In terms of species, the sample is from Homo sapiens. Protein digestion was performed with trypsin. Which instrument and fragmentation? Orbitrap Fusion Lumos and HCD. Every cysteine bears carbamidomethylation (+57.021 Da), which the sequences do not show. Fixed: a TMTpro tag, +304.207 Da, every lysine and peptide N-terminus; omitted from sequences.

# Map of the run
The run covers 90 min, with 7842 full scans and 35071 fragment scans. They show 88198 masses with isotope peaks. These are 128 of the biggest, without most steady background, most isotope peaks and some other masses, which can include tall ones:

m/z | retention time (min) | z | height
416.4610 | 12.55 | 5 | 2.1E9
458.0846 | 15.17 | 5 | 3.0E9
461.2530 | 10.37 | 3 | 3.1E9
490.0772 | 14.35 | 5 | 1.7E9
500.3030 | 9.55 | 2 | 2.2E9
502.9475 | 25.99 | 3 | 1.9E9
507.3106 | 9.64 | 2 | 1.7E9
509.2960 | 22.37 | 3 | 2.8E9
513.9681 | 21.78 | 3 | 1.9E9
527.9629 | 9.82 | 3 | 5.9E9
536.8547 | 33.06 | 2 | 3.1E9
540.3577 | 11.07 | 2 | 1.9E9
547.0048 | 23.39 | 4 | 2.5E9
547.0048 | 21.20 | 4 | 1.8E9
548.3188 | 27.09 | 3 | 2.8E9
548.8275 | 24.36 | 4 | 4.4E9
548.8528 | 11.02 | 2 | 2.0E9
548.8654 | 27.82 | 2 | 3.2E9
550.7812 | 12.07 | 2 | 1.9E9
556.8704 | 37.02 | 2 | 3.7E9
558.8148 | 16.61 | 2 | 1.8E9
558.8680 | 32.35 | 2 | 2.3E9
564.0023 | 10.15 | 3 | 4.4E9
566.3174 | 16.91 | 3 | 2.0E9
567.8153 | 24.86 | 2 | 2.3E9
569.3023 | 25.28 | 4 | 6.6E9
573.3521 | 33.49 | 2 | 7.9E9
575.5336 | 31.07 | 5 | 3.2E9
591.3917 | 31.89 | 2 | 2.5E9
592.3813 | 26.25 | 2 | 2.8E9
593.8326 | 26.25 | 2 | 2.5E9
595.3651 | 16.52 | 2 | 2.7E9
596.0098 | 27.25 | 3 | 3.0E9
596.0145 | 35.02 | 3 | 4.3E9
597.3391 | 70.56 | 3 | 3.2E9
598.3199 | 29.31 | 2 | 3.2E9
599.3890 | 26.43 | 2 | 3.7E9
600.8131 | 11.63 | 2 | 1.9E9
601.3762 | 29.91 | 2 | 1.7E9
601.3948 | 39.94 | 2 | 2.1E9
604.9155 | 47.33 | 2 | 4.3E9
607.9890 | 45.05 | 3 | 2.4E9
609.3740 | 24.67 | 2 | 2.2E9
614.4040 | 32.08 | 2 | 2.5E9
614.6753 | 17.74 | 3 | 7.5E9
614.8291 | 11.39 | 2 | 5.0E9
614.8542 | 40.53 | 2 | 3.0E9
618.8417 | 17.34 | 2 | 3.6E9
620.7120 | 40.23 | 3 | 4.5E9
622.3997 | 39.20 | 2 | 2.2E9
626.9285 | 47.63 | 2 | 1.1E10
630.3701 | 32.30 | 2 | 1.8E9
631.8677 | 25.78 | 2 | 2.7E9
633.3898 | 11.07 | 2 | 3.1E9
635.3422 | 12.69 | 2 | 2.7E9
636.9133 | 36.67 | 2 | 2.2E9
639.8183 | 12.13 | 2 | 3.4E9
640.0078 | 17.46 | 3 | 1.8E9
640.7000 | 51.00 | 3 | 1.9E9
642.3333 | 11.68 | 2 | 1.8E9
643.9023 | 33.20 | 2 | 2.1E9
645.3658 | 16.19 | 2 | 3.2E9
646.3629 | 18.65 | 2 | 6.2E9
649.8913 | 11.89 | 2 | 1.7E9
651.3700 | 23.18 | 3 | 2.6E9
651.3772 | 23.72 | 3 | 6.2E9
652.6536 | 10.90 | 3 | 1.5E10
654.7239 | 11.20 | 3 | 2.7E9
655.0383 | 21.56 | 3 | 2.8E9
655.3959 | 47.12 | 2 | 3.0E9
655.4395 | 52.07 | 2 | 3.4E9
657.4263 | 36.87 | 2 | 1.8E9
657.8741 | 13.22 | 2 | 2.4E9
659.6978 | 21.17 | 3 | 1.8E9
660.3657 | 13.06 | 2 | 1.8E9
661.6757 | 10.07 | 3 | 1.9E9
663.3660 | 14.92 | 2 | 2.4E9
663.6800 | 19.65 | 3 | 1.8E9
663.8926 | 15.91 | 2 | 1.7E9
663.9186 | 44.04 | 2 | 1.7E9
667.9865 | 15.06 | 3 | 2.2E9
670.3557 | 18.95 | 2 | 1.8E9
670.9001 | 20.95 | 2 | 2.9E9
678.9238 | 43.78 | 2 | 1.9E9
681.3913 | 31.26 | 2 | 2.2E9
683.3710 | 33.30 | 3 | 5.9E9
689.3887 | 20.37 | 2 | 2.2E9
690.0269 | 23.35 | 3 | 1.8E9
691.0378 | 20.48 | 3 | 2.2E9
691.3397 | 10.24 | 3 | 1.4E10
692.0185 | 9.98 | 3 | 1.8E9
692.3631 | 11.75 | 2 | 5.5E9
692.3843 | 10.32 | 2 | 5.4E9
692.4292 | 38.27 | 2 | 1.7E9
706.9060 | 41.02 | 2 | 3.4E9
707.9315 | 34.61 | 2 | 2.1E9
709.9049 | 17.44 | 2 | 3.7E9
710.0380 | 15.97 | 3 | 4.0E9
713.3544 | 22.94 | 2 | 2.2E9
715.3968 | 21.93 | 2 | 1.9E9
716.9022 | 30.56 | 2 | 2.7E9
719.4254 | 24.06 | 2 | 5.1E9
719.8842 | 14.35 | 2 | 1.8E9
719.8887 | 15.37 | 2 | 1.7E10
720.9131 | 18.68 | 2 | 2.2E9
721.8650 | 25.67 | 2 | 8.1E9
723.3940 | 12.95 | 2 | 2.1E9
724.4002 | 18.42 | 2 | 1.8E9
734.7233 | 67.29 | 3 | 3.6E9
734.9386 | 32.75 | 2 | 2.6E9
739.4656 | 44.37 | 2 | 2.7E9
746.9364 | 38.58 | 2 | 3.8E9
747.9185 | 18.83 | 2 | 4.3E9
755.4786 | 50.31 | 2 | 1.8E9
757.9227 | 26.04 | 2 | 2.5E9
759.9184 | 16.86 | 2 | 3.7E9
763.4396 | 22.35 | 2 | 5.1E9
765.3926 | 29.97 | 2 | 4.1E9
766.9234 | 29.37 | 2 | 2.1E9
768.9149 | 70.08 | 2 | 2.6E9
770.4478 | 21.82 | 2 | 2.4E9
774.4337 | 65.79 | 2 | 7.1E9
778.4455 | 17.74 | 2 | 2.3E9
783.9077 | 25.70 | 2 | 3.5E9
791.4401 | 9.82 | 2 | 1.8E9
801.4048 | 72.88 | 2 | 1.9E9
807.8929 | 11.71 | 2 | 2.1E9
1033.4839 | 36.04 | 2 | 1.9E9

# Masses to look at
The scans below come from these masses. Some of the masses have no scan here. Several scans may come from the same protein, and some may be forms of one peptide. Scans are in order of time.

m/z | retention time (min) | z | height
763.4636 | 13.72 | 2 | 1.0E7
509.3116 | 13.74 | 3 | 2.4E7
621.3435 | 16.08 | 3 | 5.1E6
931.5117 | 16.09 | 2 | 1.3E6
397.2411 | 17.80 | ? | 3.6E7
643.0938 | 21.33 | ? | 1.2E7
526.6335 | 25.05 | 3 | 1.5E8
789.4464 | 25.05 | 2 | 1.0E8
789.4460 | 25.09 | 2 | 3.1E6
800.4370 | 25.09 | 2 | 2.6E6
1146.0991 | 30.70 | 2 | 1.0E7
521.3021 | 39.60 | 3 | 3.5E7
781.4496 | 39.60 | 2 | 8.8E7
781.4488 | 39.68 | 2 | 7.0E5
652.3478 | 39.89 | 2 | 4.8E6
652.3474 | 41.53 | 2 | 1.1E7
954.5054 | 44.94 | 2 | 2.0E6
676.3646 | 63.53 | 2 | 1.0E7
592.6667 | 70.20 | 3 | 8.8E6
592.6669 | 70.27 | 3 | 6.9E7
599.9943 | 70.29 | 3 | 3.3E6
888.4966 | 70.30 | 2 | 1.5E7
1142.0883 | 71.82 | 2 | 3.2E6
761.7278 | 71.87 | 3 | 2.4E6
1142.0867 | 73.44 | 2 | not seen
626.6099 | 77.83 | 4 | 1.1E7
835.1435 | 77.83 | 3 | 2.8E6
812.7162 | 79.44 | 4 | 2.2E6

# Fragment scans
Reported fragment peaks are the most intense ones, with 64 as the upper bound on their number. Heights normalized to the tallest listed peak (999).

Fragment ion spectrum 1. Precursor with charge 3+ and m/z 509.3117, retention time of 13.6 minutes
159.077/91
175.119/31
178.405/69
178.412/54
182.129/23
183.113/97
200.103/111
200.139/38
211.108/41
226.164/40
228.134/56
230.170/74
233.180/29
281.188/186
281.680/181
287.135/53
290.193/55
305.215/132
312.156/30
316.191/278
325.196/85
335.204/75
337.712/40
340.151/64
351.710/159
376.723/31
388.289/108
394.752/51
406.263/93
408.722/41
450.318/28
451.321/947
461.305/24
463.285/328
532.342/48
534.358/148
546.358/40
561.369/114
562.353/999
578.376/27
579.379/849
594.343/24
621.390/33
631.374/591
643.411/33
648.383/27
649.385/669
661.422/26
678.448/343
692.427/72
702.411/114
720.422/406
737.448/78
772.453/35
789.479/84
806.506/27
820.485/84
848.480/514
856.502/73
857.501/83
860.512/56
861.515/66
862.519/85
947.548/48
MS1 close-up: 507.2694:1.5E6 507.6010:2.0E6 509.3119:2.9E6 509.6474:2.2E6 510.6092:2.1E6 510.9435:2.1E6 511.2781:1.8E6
Interpretation: TGVSAQVQK [confident, 99%]
Protein: Calpain-1 catalytic subunit (CAPN1, P07384)
Peaks accounted for:
SA internal	159.077
AQ internal	200.103
QV-CO internal	200.139
y1 2+	226.164
QV internal	228.134
y2-NH3 2+	281.680
SAQ internal	287.135
y2 2+	290.193
tag ion	305.215
b1	406.263
y1	451.321
b2	463.285
a3	534.358
y2-H2O	561.369
b3	562.353
y2	579.379
a4	621.390
b4-H2O	631.374
b4	649.385
y3-NH3	661.422
y3	678.448
a5	692.427
b5-H2O	702.411
b5	720.422
y4-NH3	789.479
y4	806.506
a6	820.485
b6	848.480
y5-NH3	860.512
b7	947.548

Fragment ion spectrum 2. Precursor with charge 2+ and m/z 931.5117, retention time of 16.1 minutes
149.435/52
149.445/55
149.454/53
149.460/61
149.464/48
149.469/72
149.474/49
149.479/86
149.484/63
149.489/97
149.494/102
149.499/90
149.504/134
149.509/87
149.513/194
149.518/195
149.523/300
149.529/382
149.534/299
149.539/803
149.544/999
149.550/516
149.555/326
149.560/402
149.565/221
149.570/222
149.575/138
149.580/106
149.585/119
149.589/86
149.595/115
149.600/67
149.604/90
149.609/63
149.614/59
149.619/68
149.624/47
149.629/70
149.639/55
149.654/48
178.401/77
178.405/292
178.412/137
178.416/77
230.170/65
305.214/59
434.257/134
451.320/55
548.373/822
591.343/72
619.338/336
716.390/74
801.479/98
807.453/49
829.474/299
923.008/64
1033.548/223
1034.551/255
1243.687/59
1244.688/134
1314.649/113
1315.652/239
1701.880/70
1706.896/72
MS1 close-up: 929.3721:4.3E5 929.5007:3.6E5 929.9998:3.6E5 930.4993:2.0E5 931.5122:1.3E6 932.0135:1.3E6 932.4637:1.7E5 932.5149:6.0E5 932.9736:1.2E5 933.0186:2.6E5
Interpretation: EGQPIPESGDPK [confident, 99%]
Protein: Signal-induced proliferation-associated protein 1 (SIPA1, Q96FS4)
Peaks accounted for:
tag ion	305.214
b1	434.257
y1	451.320
y2	548.373
a3	591.343
b3	619.338
b4	716.390
a5	801.479
y5	807.453
b5	829.474
y7	1033.548
y7 isotope	1034.551
y9	1243.687
b10	1314.649

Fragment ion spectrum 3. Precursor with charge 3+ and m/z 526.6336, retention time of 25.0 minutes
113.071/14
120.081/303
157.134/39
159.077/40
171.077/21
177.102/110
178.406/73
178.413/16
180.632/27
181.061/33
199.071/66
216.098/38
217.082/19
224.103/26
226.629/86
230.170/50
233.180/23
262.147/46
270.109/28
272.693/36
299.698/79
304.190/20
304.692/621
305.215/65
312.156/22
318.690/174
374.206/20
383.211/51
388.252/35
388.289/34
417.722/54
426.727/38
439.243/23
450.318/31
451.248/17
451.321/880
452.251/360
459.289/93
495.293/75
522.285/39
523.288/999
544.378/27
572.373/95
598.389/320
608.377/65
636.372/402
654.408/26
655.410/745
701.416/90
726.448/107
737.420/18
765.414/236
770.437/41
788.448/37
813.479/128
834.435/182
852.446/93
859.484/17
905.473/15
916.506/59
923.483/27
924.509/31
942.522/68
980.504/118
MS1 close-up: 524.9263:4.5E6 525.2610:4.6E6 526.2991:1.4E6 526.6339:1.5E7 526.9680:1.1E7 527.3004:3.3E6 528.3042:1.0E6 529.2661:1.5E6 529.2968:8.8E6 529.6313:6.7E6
Interpretation: M(+15.99)AIESAGFK [confident, 99%]
Protein: Calpain-1 catalytic subunit (CAPN1, P07384)
Peaks accounted for:
imm(F)	120.081
SA internal	159.077
ES-H2O internal	199.071
SAG internal	216.098
ES internal	217.082
y2 2+	299.698
tag ion	305.215
y1	451.321
b1	452.251
b2-CH4SO	459.289
a2	495.293
b2	523.288
b3-CH4SO	572.373
y2	598.389
a3	608.377
b3	636.372
y3	655.410
b4-CH4SO	701.416
y4	726.448
a4	737.420
b4	765.414
b5-CH4SO	788.448
y5	813.479
b5-H2O	834.435
b5	852.446
b6-CH4SO	859.484
b6-H2O	905.473
b7-CH4SO	916.506
b6	923.483
y6-H2O	924.509
y6	942.522
b7	980.504

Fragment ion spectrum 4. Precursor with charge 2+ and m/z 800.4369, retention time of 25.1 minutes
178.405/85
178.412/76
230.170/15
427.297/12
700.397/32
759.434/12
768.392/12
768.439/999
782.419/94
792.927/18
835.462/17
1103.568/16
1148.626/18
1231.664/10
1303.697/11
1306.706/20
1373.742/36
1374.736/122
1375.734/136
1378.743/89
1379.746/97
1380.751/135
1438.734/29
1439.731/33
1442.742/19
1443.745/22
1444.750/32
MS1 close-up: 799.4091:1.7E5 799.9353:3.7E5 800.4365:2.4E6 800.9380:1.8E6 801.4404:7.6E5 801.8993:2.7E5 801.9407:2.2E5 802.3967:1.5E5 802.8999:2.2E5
Interpretation: M(+15.99)AIESAGFK with a sodium ion in place of a proton (+21.982 Da) (unlocalised) [tentative, 40%]; or something unlisted [tentative, 60%]
Protein: Calpain-1 catalytic subunit (CAPN1, P07384), if the peptide is right
Peaks accounted for:
precursor-CH4SO 2+	768.439
y8	1148.626

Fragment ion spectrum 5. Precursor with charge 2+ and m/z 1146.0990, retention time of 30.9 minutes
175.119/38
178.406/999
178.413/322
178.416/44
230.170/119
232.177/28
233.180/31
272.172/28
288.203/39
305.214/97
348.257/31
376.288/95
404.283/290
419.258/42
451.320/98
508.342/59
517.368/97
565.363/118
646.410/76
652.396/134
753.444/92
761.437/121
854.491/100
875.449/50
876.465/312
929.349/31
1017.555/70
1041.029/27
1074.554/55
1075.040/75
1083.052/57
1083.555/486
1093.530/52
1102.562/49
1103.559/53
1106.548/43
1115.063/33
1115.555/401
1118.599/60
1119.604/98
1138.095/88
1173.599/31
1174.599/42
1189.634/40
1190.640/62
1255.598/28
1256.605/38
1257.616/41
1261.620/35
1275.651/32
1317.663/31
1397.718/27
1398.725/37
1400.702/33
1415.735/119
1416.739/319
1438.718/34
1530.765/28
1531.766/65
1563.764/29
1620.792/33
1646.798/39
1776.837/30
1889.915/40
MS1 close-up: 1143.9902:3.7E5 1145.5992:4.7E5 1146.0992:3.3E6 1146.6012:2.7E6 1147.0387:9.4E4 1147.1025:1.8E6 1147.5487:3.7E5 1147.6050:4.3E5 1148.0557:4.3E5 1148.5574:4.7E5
Interpretation: VLEDDPEATYTTSGGK [confident, 99%]
Protein: Ephrin type-A receptor 2 (EPHA2, P29317)
Peaks accounted for:
tag ion	305.214
a1	376.288
b1	404.283
y1	451.320
y2	508.342
b2	517.368
y3	565.363
b3	646.410
y4	652.396
y5	753.444
b4	761.437
y6	854.491
b5	876.465
y7	1017.555
b7	1102.562
b7 isotope	1103.559
y8	1118.599
b8	1173.599
b8 isotope	1174.599
y9	1189.634
y11-H2O	1397.718
y11-H2O isotope	1398.725
y11	1415.735
y12	1530.765

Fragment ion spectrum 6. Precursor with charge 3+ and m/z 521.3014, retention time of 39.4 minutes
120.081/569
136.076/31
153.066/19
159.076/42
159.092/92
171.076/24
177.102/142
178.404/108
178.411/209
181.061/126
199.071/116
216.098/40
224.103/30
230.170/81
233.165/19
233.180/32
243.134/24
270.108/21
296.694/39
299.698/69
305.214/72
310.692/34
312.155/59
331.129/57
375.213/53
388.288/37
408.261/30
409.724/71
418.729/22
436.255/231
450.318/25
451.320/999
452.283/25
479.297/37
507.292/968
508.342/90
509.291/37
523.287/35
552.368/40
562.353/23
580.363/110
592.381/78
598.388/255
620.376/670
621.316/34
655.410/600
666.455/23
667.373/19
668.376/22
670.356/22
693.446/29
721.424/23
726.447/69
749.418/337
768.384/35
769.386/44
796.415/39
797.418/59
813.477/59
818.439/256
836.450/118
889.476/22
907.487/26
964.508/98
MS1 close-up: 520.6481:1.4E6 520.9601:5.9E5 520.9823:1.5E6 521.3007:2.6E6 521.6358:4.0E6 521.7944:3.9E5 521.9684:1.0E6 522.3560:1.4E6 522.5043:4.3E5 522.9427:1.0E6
Relative to scan 3, the neutral mass is about 16.00 Da lighter. Recurring here: that scan's y1, y2, y2 2+, y3, y4 and y5. Shifted by that mass: that scan's b1 to 436.255, b2 to 507.292, b3 to 620.376, b4 to 749.418, b5 to 836.450.
Interpretation: MAIESAGFK [confident, 99%]
Protein: Calpain-1 catalytic subunit (CAPN1, P07384)
Peaks accounted for:
imm(F)	120.081
SA internal	159.076
SAG internal	216.098
IE internal	243.134
y2 2+	299.698
tag ion	305.214
a1	408.261
b1	436.255
y1	451.320
a2	479.297
b2	507.292
a3	592.381
y2	598.388
b3	620.376
y3	655.410
a4	721.424
y4	726.447
b4	749.418
y5	813.477
b5-H2O	818.439
b5	836.450
b6-H2O	889.476
b6	907.487
b7	964.508

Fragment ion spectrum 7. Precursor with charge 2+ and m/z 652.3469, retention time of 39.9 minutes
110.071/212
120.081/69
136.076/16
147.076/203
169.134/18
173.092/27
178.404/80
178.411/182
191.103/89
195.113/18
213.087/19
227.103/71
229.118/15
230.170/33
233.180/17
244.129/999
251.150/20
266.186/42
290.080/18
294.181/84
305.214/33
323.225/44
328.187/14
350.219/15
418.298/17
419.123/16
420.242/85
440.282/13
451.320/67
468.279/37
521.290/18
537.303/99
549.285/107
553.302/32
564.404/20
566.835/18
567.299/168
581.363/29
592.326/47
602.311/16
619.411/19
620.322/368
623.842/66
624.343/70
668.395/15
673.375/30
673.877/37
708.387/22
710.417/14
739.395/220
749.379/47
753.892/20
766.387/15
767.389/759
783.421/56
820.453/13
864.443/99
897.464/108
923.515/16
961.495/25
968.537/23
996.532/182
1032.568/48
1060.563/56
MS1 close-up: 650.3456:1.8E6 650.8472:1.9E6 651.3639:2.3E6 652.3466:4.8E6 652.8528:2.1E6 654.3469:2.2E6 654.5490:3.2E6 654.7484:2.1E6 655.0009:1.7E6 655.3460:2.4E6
Interpretation: DEAFPPVPQ [confident, 99%]
Protein: Calpain-1 catalytic subunit (CAPN1, P07384)
Peaks accounted for:
imm(F)	120.081
y1	147.076
PP internal	195.113
y2-NH3	227.103
y2	244.129
PPV internal	294.181
tag ion	305.214
b1	420.242
a2	521.290
y5	537.303
b2	549.285
a3	592.326
b3-H2O	602.311
b3	620.322
a4	739.395
b4-H2O	749.379
b4	767.389
b5	864.443
b6	961.495
a7	1032.568
b7	1060.563

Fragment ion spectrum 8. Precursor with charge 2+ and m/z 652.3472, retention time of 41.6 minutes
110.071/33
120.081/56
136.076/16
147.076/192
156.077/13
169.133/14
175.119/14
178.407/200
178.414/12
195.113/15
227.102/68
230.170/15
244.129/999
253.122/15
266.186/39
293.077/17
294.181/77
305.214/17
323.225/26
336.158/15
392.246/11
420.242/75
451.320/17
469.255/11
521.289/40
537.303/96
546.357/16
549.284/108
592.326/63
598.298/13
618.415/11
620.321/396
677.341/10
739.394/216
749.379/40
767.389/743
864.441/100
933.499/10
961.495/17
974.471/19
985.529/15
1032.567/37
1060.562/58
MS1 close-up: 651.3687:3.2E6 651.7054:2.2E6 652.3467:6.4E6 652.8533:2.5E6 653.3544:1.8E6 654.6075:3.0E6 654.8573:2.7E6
Same precursor as scan 7, but 2 min later. Recurring here: scan 7's b3, b4, b5, b6, b7, y1, y2 and y5.
Interpretation: DEAFPPVPQ [confident, 99%]
Protein: Calpain-1 catalytic subunit (CAPN1, P07384)
Peaks accounted for:
imm(F)	120.081
y1	147.076
PP internal	195.113
y2-NH3	227.102
y2	244.129
PPV internal	294.181
tag ion	305.214
a1	392.246
b1	420.242
a2	521.289
y5	537.303
b2	549.284
a3	592.326
b3	620.321
a4	739.394
b4-H2O	749.379
b4	767.389
b5	864.441
a6	933.499
b6	961.495
a7	1032.567
b7	1060.562

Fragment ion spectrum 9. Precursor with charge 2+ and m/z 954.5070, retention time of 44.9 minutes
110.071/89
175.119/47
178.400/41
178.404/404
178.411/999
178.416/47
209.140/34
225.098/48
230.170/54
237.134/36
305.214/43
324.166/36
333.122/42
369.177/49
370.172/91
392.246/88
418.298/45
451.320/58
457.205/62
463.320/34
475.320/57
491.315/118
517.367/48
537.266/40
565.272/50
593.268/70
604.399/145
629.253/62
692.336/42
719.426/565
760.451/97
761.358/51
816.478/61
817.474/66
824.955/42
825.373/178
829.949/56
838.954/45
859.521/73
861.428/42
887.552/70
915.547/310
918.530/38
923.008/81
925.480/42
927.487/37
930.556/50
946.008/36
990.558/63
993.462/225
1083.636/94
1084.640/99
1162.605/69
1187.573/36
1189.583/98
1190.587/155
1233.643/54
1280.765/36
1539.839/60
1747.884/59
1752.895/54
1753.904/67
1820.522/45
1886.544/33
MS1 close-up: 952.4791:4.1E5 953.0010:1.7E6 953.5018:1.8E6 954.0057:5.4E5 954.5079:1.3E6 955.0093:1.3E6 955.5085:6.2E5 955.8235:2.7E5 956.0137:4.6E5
Interpretation: SVIDPVPAPVGDSHVD [confident, 99%]
Protein: Serine/threonine-protein kinase PAK 2 (PAK2, Q13177)
Peaks accounted for:
imm(H)	110.071
tag ion	305.214
SHV internal	324.166
PVGD internal	369.177
y3	370.172
b1	392.246
y4	457.205
a2	463.320
b2	491.315
PAPVGD internal	537.266
PVGDSH internal	593.268
b3	604.399
y6	629.253
b4	719.426
b5	816.478
y8	825.373
a6	887.552
b6	915.547
y10	993.462
b8	1083.636
b8 isotope	1084.640
y12	1189.583

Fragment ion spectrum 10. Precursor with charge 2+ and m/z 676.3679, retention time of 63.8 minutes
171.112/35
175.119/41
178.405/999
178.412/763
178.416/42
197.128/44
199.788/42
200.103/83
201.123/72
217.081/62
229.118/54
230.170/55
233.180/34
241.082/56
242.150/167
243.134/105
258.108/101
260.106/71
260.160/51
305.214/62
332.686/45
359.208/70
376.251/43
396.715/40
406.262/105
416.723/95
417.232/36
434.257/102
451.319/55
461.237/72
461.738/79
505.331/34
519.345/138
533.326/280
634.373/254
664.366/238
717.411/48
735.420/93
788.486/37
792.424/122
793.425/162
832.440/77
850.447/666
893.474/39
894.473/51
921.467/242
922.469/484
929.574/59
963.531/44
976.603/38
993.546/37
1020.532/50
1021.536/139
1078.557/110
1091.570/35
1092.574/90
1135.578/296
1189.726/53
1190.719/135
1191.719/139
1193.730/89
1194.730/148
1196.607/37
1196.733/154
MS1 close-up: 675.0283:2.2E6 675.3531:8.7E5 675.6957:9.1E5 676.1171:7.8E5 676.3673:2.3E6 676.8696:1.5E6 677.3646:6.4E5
Interpretation: TLDTDLDGVV [confident, 99%]
Protein: Calpain-1 catalytic subunit (CAPN1, P07384)
Peaks accounted for:
tag ion	305.214
b1	406.262
b2	519.345
b3	634.373
b4-H2O	717.411
b4	735.420
b5-H2O	832.440
b5	850.447
b6	963.531
b7	1078.557
b8	1135.578

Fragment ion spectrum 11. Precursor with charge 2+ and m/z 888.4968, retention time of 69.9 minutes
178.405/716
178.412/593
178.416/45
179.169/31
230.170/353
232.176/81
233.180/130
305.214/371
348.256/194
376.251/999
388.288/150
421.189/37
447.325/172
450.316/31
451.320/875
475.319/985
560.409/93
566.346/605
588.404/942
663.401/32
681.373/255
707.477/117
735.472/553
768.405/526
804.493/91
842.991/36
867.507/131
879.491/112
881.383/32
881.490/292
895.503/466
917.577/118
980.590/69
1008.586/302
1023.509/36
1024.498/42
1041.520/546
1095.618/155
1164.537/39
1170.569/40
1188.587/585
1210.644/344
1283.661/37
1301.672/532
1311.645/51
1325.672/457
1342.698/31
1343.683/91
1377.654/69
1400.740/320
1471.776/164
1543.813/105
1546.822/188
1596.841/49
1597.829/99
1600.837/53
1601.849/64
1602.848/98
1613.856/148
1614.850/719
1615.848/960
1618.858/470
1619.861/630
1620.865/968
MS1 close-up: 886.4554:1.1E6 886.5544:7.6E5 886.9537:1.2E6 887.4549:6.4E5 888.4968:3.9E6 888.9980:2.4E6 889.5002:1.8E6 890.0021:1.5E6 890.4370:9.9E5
Interpretation: AVLFCLSDDK [confident, 99%]
Protein: Cofilin-2 (CFL2, Q9Y281)
Peaks accounted for:
tag ion	305.214
a1	348.256
b1	376.251
LFC internal	421.189
a2	447.325
y1	451.320
b2	475.319
a3	560.409
y2	566.346
b3	588.404
y3	681.373
a4	707.477
b4	735.472
y4	768.405
a5	867.507
precursor-H2O 2+	879.491
y5	881.490
b5	895.503
a6	980.590
b6	1008.586
y6-H2O	1023.509
y6-NH3	1024.498
y6	1041.520
b7	1095.618
y7-H2O	1170.569
y7	1188.587
b8	1210.644
y8-H2O	1283.661
y8	1301.672
b9	1325.672
y9	1400.740

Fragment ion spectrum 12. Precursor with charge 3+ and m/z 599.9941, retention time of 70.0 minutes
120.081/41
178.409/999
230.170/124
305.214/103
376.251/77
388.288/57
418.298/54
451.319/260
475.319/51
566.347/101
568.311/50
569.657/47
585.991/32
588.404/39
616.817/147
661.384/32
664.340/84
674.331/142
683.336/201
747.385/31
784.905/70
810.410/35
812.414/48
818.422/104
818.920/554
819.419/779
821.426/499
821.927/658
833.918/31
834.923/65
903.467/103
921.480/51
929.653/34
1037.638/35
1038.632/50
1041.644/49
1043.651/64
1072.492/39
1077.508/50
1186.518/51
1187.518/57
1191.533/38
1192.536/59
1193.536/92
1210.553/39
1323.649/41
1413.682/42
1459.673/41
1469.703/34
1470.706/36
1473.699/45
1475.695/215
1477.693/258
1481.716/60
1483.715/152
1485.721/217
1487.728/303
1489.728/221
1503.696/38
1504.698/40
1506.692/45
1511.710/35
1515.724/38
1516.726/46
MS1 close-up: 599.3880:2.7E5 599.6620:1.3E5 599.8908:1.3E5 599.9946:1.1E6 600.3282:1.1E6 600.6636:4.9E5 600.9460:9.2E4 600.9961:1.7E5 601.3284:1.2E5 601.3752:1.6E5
Interpretation: AVLFCLSDDK + a sodium ion in place of a proton (+21.982 Da) (site open) [tentative, 40%]; or something unlisted [tentative, 60%]
Protein: Cofilin-2 (CFL2, Q9Y281), if the peptide is right
Peaks accounted for:
imm(F)	120.081
tag ion	305.214
b1	376.251
y1	451.319
b2	475.319
y2	566.347
b3	588.404
y5	903.467
y7-NH3	1193.536
y7	1210.553
y8	1323.649

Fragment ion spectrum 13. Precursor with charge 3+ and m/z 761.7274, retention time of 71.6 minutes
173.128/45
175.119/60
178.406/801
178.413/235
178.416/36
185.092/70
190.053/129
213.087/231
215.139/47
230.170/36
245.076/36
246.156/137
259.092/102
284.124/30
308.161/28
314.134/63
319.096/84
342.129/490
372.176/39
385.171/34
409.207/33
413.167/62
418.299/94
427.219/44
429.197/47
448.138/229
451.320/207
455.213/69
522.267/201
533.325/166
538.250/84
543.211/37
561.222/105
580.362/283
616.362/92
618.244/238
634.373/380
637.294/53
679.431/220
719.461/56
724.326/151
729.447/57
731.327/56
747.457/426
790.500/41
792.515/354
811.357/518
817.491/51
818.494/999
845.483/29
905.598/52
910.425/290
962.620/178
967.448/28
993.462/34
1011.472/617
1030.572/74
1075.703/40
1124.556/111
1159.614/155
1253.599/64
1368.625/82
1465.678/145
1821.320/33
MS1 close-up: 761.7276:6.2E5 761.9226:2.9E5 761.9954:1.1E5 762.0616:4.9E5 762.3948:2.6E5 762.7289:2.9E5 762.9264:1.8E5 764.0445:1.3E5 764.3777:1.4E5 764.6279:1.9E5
Interpretation: IDTIAPDEITVSSDFEAR [confident, 99%]
Protein: Ephrin type-A receptor 2 (EPHA2, P29317)
Peaks accounted for:
y1	175.119
PD-CO internal	185.092
PD internal	213.087
TI internal	215.139
DE internal	245.076
y2	246.156
APD internal	284.124
PDE internal	342.129
APDE internal	413.167
b1	418.299
PDEI internal	455.213
y4	522.267
b2	533.325
b3-H2O	616.362
b3	634.373
y5	637.294
a4	719.461
y6	724.326
b4-H2O	729.447
b4	747.457
a5	790.500
y7	811.357
b5	818.494
y8	910.425
y9-H2O	993.462
y9	1011.472
b7	1030.572
y10	1124.556
b8	1159.614
y11	1253.599
y12	1368.625
y13	1465.678

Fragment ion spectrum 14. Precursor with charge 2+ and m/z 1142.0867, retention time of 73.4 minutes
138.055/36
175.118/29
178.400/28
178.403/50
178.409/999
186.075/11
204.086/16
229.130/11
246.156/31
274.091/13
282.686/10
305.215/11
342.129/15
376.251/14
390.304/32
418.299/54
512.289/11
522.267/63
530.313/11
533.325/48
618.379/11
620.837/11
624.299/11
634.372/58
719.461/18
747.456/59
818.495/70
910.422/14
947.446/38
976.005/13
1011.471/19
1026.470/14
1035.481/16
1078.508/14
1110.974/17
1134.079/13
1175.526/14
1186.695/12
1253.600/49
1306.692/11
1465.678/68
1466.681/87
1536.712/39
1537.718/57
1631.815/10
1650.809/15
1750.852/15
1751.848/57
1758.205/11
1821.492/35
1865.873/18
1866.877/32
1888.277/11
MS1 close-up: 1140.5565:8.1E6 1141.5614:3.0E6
The same neutral mass as scan 13, in a different charge state, but 2 min later. The peaks in common include that scan's b5, y1, y2, y4, y8, y9, y11 and y13.
Interpretation: IDTIAPDEITVSSDFEAR [confident, 99%]
Protein: Ephrin type-A receptor 2 (EPHA2, P29317)
Peaks accounted for:
y1	175.118
y2-NH3	229.130
y2	246.156
tag ion	305.215
PDE internal	342.129
a1	390.304
b1	418.299
y4	522.267
b2	533.325
b3	634.372
a4	719.461
b4	747.456
b5	818.495
y8	910.422
y9	1011.471
y11	1253.600
y13	1465.678
y13 isotope	1466.681
y14	1536.712
y14 isotope	1537.718
y16	1750.852
y17	1865.873
y17 isotope	1866.877

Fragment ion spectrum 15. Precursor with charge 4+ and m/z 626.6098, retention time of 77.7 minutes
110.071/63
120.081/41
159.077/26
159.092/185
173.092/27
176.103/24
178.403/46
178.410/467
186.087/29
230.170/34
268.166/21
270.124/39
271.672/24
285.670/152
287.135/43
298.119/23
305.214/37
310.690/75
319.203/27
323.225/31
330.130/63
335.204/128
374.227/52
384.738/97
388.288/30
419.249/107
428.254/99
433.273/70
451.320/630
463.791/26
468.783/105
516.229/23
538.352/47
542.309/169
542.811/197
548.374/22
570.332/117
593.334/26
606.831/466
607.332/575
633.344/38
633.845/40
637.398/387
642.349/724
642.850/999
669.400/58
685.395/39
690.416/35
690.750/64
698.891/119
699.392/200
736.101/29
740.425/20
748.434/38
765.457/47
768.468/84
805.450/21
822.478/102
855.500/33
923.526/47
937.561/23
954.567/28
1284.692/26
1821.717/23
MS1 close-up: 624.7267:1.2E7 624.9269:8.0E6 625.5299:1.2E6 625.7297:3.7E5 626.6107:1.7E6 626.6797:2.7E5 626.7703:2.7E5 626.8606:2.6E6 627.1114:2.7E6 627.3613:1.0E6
Interpretation: QHVVSVEEALLATGQWK [confident, 99%]
Protein: Thrombospondin-1 (THBS1, P07996)
Peaks accounted for:
imm(H)	110.071
TG internal	159.077
imm(W)	159.092
AT internal	173.092
GQ internal	186.087
b2 2+	285.670
TGQ internal	287.135
tag ion	305.214
y2-NH3 2+	310.690
y2 2+	319.203
EEA internal	330.130
b3 2+	335.204
b4 2+	384.738
b5-H2O 2+	419.249
b5 2+	428.254
b1	433.273
y1	451.320
b6-H2O 2+	468.783
b7 2+	542.309
b7 2+ isotope	542.811
b2	570.332
b8 2+	606.831
b8 2+ isotope	607.332
b9-H2O 2+	633.344
b9-H2O 2+ isotope	633.845
y2	637.398
b9 2+	642.349
b9 2+ isotope	642.850
b3	669.400
b10 2+	698.891
b10 2+ isotope	699.392
y3-NH3	748.434
y3	765.457
b4	768.468
y4-NH3	805.450
y4	822.478
b5	855.500
y5	923.526
b6	954.567

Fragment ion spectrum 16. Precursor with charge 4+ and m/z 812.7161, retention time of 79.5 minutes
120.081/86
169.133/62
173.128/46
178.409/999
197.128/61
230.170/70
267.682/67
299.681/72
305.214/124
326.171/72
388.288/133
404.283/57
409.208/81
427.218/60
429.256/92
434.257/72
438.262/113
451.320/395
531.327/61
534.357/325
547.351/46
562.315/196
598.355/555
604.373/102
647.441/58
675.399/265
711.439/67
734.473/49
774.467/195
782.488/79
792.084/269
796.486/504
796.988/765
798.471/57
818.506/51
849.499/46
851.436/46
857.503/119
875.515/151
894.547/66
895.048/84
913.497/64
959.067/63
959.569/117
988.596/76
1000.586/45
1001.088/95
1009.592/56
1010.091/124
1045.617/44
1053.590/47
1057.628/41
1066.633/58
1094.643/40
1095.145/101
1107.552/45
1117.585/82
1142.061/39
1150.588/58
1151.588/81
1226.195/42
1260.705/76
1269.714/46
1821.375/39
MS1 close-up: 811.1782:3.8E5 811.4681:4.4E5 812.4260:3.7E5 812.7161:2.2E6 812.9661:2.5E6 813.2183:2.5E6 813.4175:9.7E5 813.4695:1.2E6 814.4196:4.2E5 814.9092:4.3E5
Interpretation: EQIVTIGNKPVETIGFDSIM(+15.99)K [confident, 99%]
Protein: Tubulin-specific chaperone E (TBCE, Q15813)
Peaks accounted for:
imm(F)	120.081
PV-CO internal	169.133
PV internal	197.128
y2-CH4SO 2+	267.682
y2 2+	299.681
tag ion	305.214
PVE internal	326.171
PVET internal	427.218
b1	434.257
y1	451.320
y2-CH4SO	534.357
NK internal	547.351
b2	562.315
y2	598.355
GNK internal	604.373
y3-CH4SO	647.441
b3	675.399
y3	711.439
y4-CH4SO	734.473
b4	774.467
b9 2+	796.486
b9 2+ isotope	796.988
y4	798.471
y5-CH4SO	849.499
b5-H2O	857.503
b5	875.515
b11 2+	894.547
b11 2+ isotope	895.048
y5	913.497
b12 2+	959.067
b12 2+ isotope	959.569
b6	988.596
b13-H2O 2+	1000.586
b13-NH3 2+	1001.088
b13 2+	1009.592
b13 2+ isotope	1010.091
b7	1045.617
y7-CH4SO	1053.590
b14-NH3 2+	1057.628
b15 2+	1094.643
b15 2+ isotope	1095.145
y7	1117.585
b18-NH3 2+	1260.705

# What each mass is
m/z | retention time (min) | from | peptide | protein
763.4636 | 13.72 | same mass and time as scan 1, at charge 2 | TGVSAQVQK | CAPN1
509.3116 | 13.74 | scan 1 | TGVSAQVQK | CAPN1
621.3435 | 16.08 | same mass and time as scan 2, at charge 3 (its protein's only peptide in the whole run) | EGQPIPESGDPK | SIPA1 (rests on one peptide)
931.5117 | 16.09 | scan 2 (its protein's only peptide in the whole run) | EGQPIPESGDPK | SIPA1 (rests on one peptide)
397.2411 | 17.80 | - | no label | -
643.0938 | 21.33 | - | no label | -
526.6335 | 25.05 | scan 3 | M(+15.99)AIESAGFK | CAPN1
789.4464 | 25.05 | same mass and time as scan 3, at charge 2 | M(+15.99)AIESAGFK | CAPN1
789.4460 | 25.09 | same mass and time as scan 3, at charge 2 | M(+15.99)AIESAGFK | CAPN1
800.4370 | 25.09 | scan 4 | M(+15.99)AIESAGFK plus a sodium ion in place of a proton (+21.982 Da), site not determined (only a guess) | CAPN1, if the peptide is right
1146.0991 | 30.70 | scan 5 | VLEDDPEATYTTSGGK | EPHA2
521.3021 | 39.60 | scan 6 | MAIESAGFK | CAPN1
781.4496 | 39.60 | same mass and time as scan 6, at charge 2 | MAIESAGFK | CAPN1
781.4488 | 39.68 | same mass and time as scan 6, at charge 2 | MAIESAGFK | CAPN1
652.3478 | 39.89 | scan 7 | DEAFPPVPQ | CAPN1
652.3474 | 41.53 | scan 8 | DEAFPPVPQ | CAPN1
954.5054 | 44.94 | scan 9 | SVIDPVPAPVGDSHVD | PAK2
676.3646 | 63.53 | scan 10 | TLDTDLDGVV | CAPN1
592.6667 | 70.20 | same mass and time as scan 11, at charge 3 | AVLFCLSDDK | CFL2
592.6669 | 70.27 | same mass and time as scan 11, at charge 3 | AVLFCLSDDK | CFL2
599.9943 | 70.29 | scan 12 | AVLFCLSDDK plus a sodium ion in place of a proton (+21.982 Da), site not determined (only a guess) | CFL2, if the peptide is right
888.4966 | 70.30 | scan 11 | AVLFCLSDDK | CFL2
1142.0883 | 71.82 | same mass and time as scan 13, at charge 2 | IDTIAPDEITVSSDFEAR | EPHA2
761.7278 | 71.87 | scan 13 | IDTIAPDEITVSSDFEAR | EPHA2
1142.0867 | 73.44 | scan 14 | IDTIAPDEITVSSDFEAR | EPHA2
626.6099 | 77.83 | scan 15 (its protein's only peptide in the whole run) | QHVVSVEEALLATGQWK | THBS1 (rests on one peptide)
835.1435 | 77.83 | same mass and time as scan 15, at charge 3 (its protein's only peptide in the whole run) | QHVVSVEEALLATGQWK | THBS1 (rests on one peptide)
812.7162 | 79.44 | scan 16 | EQIVTIGNKPVETIGFDSIM(+15.99)K | TBCE

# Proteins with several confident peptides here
- Scans 1, 3, 6, 7, 8 and 10: 4 peptides of Calpain-1 catalytic subunit (CAPN1, P07384). These scans cover residues 12-20, 58-66, 642-650 and 691-700 of its 714 residues. Scan 4 may belong here too.
- Scans 5, 13 and 14: 2 peptides of Ephrin type-A receptor 2 (EPHA2, P29317). These scans cover residues 142-159 and 763-778 of its 976 residues.